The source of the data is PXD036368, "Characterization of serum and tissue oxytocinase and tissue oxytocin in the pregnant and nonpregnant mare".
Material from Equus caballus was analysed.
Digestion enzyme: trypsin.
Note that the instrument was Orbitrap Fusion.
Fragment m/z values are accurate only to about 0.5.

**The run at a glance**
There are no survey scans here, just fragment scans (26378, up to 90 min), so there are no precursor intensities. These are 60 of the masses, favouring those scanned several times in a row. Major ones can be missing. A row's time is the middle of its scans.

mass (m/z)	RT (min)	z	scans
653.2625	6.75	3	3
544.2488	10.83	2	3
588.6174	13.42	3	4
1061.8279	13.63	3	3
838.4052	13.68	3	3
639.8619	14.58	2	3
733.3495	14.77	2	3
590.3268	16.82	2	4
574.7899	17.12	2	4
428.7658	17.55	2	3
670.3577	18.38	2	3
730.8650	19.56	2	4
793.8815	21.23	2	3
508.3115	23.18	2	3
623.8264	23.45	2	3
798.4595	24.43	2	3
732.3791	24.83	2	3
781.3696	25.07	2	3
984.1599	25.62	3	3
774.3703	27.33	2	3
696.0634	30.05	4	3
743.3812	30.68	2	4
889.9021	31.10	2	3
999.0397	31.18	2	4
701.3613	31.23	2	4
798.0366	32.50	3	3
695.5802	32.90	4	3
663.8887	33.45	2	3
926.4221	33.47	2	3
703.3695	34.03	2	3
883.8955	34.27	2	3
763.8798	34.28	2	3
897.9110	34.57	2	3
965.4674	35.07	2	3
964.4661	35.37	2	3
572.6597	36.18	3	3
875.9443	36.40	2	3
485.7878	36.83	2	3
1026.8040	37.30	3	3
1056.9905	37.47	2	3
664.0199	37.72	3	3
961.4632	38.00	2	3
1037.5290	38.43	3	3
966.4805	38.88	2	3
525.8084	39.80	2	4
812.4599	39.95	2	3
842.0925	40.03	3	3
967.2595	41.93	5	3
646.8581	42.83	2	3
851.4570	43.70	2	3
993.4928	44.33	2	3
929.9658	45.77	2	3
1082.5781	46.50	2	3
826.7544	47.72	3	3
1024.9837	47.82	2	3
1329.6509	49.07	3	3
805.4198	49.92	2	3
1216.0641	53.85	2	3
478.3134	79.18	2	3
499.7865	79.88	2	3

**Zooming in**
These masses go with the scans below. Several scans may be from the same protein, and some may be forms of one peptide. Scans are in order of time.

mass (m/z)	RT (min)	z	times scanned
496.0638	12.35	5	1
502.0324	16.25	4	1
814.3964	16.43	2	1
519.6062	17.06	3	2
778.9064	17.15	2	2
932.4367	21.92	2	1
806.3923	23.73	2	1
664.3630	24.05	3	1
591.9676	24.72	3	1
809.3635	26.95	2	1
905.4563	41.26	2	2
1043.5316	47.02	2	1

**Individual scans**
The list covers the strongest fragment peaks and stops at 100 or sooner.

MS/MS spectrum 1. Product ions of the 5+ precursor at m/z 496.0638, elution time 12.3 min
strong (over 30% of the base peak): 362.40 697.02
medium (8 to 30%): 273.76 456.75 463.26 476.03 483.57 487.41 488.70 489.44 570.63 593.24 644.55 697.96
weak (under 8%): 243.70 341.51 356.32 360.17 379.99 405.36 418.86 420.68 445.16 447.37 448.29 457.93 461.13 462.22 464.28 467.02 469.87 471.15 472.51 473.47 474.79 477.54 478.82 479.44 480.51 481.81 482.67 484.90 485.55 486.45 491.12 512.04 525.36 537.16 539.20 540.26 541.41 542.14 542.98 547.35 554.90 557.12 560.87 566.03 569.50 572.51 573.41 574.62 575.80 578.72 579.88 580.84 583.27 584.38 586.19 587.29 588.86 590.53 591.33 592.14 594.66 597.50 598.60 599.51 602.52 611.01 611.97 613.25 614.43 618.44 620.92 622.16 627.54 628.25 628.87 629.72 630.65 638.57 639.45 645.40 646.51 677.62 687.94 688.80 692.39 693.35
Assigned peaks: 273.76 (y5++); 447.37 (y4); 483.57 (b10++); 593.24 (y17+++); 613.25 (b6); 697.02 (b14++)
Putative peptide: TPDGNKSPAPKPSDLRPGDVSGKR (high)

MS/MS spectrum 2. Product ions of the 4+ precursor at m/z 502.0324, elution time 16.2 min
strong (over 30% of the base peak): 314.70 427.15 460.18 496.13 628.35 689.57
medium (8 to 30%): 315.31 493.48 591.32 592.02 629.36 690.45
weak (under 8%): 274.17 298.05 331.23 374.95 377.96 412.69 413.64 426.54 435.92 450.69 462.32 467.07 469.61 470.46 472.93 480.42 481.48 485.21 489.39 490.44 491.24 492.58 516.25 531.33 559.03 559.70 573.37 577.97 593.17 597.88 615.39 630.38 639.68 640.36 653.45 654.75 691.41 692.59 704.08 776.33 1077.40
Assigned peaks: 331.23 (y3); 427.15 (b13+++); 460.18 (y4); 492.58 (b15+++); 516.25 (b16+++); 531.33 (y5); 559.03 (b17+++); 591.32 (b12++); 628.35 (y6); 629.36 (y6 isotope); 689.57 (b14++)
Putative peptide: TAKPTKPAASDLPVPAEGVR (high)

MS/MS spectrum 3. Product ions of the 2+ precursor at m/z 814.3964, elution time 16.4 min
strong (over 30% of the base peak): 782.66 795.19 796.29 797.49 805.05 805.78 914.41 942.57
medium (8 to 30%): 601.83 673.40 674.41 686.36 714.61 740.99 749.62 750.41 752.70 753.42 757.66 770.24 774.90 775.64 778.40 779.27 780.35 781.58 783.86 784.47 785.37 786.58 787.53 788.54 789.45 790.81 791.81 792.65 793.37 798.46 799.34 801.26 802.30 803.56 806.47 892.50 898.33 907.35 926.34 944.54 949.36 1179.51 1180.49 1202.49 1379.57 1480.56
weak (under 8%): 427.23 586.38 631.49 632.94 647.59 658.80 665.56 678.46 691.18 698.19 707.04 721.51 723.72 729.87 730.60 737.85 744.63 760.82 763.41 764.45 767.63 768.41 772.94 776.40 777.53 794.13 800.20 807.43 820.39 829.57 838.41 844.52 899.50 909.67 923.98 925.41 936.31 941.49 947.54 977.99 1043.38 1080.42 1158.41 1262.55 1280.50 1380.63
Assigned peaks: 673.40 (b5-H2O); 674.41 (b5-NH3); 678.46 (y6); 691.18 (b5); 749.62 (y12++); 802.30 (b6-H2O); 805.05 (precursor-H2O++); 805.78 (precursor-NH3++); 820.39 (b6); 936.31 (y8); 949.36 (b7); 1179.51 (b9); 1180.49 (b9 isotope); 1262.55 (b10-H2O); 1280.50 (b10); 1379.57 (b11); 1380.63 (b11 isotope); 1480.56 (b12)
Putative peptide: ERYEIEETETVTK with an M+1 precursor (very high)

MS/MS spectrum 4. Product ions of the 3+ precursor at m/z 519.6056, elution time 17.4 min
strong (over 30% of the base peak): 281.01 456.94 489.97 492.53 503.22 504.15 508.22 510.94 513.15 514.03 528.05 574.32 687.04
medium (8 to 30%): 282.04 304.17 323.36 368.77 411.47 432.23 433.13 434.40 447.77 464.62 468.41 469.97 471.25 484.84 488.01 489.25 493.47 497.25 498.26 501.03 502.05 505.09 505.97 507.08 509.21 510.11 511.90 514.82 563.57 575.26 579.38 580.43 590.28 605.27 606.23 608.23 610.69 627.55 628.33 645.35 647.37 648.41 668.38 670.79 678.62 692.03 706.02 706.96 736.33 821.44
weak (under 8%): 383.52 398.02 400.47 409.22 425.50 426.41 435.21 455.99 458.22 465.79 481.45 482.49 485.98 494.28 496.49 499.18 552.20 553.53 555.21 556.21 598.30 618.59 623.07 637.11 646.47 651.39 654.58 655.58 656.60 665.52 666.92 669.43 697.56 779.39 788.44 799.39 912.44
Assigned peaks: 304.17 (y2); 323.36 (y6++ or b3-H2O); 432.23 (y3); 456.94 (b8++); 492.53 (b9++); 503.22 (y4); 528.05 (b10++); 563.57 (b11++); 574.32 (y5); 575.26 (y5 isotope); 627.55 (b12++); 645.35 (y6); 646.47 (y6 isotope); 665.52 (y12++); 692.03 (b13++); 799.39 (b7); 912.44 (b8)
Putative peptide: ARIEAEEIAAAQER (very high)

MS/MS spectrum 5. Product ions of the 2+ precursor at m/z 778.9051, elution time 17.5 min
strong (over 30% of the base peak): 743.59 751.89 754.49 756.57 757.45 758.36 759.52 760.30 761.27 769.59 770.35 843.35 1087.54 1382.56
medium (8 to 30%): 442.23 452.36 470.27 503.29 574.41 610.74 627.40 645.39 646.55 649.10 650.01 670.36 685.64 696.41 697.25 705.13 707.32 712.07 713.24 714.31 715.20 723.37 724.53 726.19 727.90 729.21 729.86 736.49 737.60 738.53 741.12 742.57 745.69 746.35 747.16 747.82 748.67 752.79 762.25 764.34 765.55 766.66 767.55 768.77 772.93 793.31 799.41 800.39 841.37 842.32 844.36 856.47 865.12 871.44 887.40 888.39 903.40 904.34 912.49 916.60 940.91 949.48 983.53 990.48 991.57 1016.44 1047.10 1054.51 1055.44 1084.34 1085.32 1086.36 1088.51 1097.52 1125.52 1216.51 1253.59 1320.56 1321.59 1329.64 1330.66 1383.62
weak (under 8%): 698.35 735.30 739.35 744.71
The same neutral mass as scan 4, at another charge and at about the same time. Recurring here: that scan's b7, b8, y4, y5 and y6.
Assigned peaks: 442.23 (a4); 470.27 (b4); 503.29 (y4); 574.41 (y5); 645.39 (y6); 646.55 (y6 isotope); 670.36 (b6); 743.59 (y13++); 758.36 (y7); 769.59 (precursor-H2O++); 799.41 (b7); 887.40 (y8); 888.39 (y8 isotope); 912.49 (b8); 983.53 (b9); 1016.44 (y9); 1054.51 (b10); 1055.44 (b10 isotope); 1087.54 (y10); 1088.51 (y10 isotope); 1125.52 (b11); 1216.51 (y11); 1253.59 (b12); 1329.64 (y12); 1330.66 (y12 isotope); 1382.56 (b13); 1383.62 (b13 isotope)
Putative peptide: ARIEAEEIAAAQER (very high)

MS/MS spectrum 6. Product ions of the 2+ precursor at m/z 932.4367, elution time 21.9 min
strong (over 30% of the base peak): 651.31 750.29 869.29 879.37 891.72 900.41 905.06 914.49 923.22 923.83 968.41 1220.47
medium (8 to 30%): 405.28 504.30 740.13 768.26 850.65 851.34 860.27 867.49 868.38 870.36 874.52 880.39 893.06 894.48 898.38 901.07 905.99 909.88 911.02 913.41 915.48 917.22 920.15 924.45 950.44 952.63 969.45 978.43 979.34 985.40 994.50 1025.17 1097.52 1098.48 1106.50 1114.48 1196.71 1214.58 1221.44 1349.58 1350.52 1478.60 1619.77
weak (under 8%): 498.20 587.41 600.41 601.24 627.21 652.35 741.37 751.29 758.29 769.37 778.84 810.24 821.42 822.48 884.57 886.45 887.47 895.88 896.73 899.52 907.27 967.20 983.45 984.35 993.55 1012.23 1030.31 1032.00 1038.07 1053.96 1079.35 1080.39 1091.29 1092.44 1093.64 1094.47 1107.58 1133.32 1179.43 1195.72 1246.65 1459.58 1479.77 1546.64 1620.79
Assigned peaks: 405.28 (y3); 498.20 (b5-NH3); 504.30 (y4); 627.21 (b6-NH3); 651.31 (y5); 652.35 (y5 isotope); 750.29 (y6); 751.29 (y6 isotope); 758.29 (b7); 868.38 (b8-H2O or y15++); 869.29 (b8-NH3); 870.36 (b8-NH3 isotope); 879.37 (y7); 880.39 (y7 isotope); 886.45 (b8); 923.22 (precursor-H2O++); 968.41 (b9-NH3); 969.45 (b9-NH3 isotope); 978.43 (y8); 979.34 (y8 isotope); 985.40 (b9); 1097.52 (b10-NH3); 1106.50 (y9); 1107.58 (y9 isotope); 1114.48 (b10); 1220.47 (y10); 1221.44 (y10 isotope); 1349.58 (y11); 1350.52 (y11 isotope); 1459.58 (b13); 1478.60 (y12); 1479.77 (y12 isotope)
Putative peptide: QGSIEENQVEVM(ox)VEEK (very high)

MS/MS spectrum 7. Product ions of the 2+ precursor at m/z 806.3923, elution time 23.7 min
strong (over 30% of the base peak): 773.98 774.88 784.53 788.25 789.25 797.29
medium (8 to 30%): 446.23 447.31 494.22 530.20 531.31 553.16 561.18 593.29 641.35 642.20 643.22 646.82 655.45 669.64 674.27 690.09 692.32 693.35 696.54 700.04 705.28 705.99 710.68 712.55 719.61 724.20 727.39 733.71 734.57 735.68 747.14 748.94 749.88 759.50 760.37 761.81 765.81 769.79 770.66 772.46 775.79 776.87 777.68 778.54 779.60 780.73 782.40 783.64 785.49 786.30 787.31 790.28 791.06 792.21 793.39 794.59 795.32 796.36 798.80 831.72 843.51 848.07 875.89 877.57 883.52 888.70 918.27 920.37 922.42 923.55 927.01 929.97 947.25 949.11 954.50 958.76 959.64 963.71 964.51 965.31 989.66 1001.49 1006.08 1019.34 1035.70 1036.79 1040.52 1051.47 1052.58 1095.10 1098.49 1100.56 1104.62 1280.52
Assigned peaks: 494.22 (y4); 561.18 (b5); 593.29 (y5); 690.09 (b6); 692.32 (y6); 793.39 (y7); 797.29 (precursor-H2O++); 920.37 (b8); 922.42 (y8); 923.55 (y8 isotope); 1001.49 (b9-H2O); 1019.34 (b9); 1051.47 (y9); 1052.58 (y9 isotope); 1100.56 (b10-H2O); 1280.52 (y11)
Putative peptide: TTETQEETVVM(ox)SLK (very high)

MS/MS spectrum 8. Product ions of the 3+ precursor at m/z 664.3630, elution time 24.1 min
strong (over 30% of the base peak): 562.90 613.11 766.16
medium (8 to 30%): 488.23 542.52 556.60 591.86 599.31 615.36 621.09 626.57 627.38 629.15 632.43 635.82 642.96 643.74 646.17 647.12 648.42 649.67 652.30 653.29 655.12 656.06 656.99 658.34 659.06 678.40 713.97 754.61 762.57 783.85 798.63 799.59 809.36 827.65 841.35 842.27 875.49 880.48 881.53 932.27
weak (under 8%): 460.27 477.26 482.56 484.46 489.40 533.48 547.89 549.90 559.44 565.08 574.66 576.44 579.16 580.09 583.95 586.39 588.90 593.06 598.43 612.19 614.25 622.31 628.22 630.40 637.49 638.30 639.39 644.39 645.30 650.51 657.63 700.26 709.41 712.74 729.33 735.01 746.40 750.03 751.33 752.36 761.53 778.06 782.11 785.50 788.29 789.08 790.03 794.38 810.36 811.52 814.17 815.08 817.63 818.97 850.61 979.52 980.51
Assigned peaks: 488.23 (y4); 489.40 (y4 isotope); 556.60 (b10++); 591.86 (b11++); 754.61 (y14++); 809.36 (y7); 810.36 (y7 isotope); 875.49 (y16++); 880.48 (y8); 881.53 (y8 isotope); 932.27 (y17++); 979.52 (y9)
Putative peptide: KINKPGNM(ox)IVAFSSLAER (very high)

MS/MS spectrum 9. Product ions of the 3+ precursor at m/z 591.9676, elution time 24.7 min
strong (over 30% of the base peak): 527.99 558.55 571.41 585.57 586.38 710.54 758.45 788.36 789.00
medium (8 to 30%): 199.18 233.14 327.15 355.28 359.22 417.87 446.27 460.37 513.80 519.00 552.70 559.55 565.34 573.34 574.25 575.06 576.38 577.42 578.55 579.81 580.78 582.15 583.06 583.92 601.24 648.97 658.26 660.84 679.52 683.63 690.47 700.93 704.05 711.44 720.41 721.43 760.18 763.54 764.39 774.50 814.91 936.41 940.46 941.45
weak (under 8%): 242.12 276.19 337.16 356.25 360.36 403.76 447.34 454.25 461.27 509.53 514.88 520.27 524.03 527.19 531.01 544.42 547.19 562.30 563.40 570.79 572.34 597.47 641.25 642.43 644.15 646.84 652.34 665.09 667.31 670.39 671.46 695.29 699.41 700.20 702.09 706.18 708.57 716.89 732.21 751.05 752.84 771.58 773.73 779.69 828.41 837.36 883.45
Assigned peaks: 199.18 (b2); 337.16 (b4-H2O); 355.28 (b4); 356.25 (b4 isotope); 359.22 (y3); 417.87 (b8++); 446.27 (b9++); 454.25 (b5); 460.37 (y4); 527.99 (b10++); 558.55 (y15+++); 565.34 (b6-H2O); 573.34 (y5); 601.24 (b11++); 660.84 (y11++); 710.54 (y12++); 720.41 (y6); 721.43 (y6 isotope); 760.18 (y13++); 788.36 (y14++); 883.45 (y7); 940.46 (y8)
Putative peptide: TPGVVENHGYFLTPSR (very high)

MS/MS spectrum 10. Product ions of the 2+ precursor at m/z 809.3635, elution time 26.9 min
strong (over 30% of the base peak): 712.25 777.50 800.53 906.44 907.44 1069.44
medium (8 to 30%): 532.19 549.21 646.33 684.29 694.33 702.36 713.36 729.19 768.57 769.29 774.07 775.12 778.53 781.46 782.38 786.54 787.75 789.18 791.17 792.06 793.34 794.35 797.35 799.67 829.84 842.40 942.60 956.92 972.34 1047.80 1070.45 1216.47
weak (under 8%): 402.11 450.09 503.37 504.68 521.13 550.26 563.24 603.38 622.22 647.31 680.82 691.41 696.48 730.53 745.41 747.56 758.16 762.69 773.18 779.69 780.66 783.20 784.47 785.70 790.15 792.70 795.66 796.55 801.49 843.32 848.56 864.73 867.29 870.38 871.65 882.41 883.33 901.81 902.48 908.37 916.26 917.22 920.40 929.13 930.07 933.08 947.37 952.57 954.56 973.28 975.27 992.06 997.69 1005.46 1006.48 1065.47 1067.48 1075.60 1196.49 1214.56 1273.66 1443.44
Assigned peaks: 402.11 (b4); 521.13 (a5); 532.19 (y4-NH3 or b5-NH3); 549.21 (b5 or y4); 646.33 (y5); 647.31 (y5 isotope); 680.82 (y11++); 684.29 (a6); 694.33 (b6-H2O); 712.25 (b6); 713.36 (b6 isotope); 800.53 (precursor-H2O++); 906.44 (y7); 907.44 (y7 isotope); 972.34 (b8); 973.28 (b8 isotope); 1069.44 (y8 or b9); 1216.47 (b10 or y9); 1273.66 (y10)
Putative peptide: C(cam)PSGFYPYPM(ox)QVR (very high)

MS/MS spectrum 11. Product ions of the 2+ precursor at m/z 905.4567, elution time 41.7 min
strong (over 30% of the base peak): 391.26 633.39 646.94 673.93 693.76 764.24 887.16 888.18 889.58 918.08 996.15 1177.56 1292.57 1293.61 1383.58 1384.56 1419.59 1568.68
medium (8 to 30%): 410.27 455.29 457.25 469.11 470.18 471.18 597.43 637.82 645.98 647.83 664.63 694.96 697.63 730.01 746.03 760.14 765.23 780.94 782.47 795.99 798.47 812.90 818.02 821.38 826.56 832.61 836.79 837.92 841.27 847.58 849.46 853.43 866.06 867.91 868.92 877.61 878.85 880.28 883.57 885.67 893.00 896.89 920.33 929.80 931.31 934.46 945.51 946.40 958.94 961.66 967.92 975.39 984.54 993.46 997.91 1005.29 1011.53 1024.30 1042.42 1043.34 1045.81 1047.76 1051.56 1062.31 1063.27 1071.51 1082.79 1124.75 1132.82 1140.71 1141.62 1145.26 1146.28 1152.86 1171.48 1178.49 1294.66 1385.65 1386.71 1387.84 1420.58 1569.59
Assigned peaks: 391.26 (y3); 410.27 (b4-NH3); 633.39 (y5); 1171.48 (y9); 1177.56 (b10); 1178.49 (b10 isotope); 1383.58 (y11); 1384.56 (y11 isotope); 1419.59 (b12); 1420.58 (b12 isotope); 1568.68 (y13); 1569.59 (y13 isotope)
Putative peptide: KIANPDFFEDLEPFK (very high)

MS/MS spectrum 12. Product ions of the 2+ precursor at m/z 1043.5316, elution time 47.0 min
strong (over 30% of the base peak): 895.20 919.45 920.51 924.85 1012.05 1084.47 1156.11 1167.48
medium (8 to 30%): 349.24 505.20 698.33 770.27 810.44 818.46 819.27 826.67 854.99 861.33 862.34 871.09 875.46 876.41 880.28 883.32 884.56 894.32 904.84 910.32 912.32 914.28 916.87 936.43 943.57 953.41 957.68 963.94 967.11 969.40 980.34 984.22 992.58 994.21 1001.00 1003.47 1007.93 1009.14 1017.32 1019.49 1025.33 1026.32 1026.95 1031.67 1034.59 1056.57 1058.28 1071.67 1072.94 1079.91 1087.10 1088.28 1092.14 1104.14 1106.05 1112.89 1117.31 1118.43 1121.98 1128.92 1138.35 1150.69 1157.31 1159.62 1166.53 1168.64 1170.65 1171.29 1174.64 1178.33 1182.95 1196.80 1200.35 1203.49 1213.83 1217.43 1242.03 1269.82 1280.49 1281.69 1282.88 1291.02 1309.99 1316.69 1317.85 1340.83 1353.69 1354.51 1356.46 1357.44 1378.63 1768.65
Assigned peaks: 770.27 (b7); 883.32 (b8); 919.45 (y8); 920.51 (y8 isotope); 1034.59 (precursor-H2O++); 1056.57 (y9); 1167.48 (b10); 1168.64 (b10 isotope); 1203.49 (y10); 1316.69 (y11); 1317.85 (y11 isotope); 1378.63 (b12); 1768.65 (b15)
Putative peptide: DLEIAEVLFHPNYNINGK (very low)

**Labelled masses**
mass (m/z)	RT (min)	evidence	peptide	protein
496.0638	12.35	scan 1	TPDGNKSPAPKPSDLRPGDVSGKR	CALD1
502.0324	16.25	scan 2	TAKPTKPAASDLPVPAEGVR	CALD1
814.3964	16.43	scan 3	ERYEIEETETVTK with an M+1 precursor	CALD1
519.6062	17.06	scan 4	ARIEAEEIAAAQER	CALD1
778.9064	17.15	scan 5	ARIEAEEIAAAQER	CALD1
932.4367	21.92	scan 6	QGSIEENQVEVM(ox)VEEK	CALD1
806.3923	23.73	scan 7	TTETQEETVVM(ox)SLK	CALD1
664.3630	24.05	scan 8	KINKPGNM(ox)IVAFSSLAER	UBE4A
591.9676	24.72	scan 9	TPGVVENHGYFLTPSR	UBE4A
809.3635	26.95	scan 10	C(cam)PSGFYPYPM(ox)QVR	CFB
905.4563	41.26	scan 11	KIANPDFFEDLEPFK	CANX
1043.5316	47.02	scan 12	DLEIAEVLFHPNYNINGK (only a guess)	CFB, if the peptide is right

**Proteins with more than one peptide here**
- Scans 1, 2, 3, 4, 5, 6 and 7: 6 peptides of Caldesmon 1 (CALD1, A0A3Q2I686). These scans cover residues 158-170, 200-229, 293-306, 712-731 and 774-797 of its 814 residues.
- Scans 8 and 9: 2 peptides of Ubiquitin conjugation factor E4 (UBE4A, A0A9L0RZB3). These scans cover residues 349-364 and 960-977 of its 1074 residues.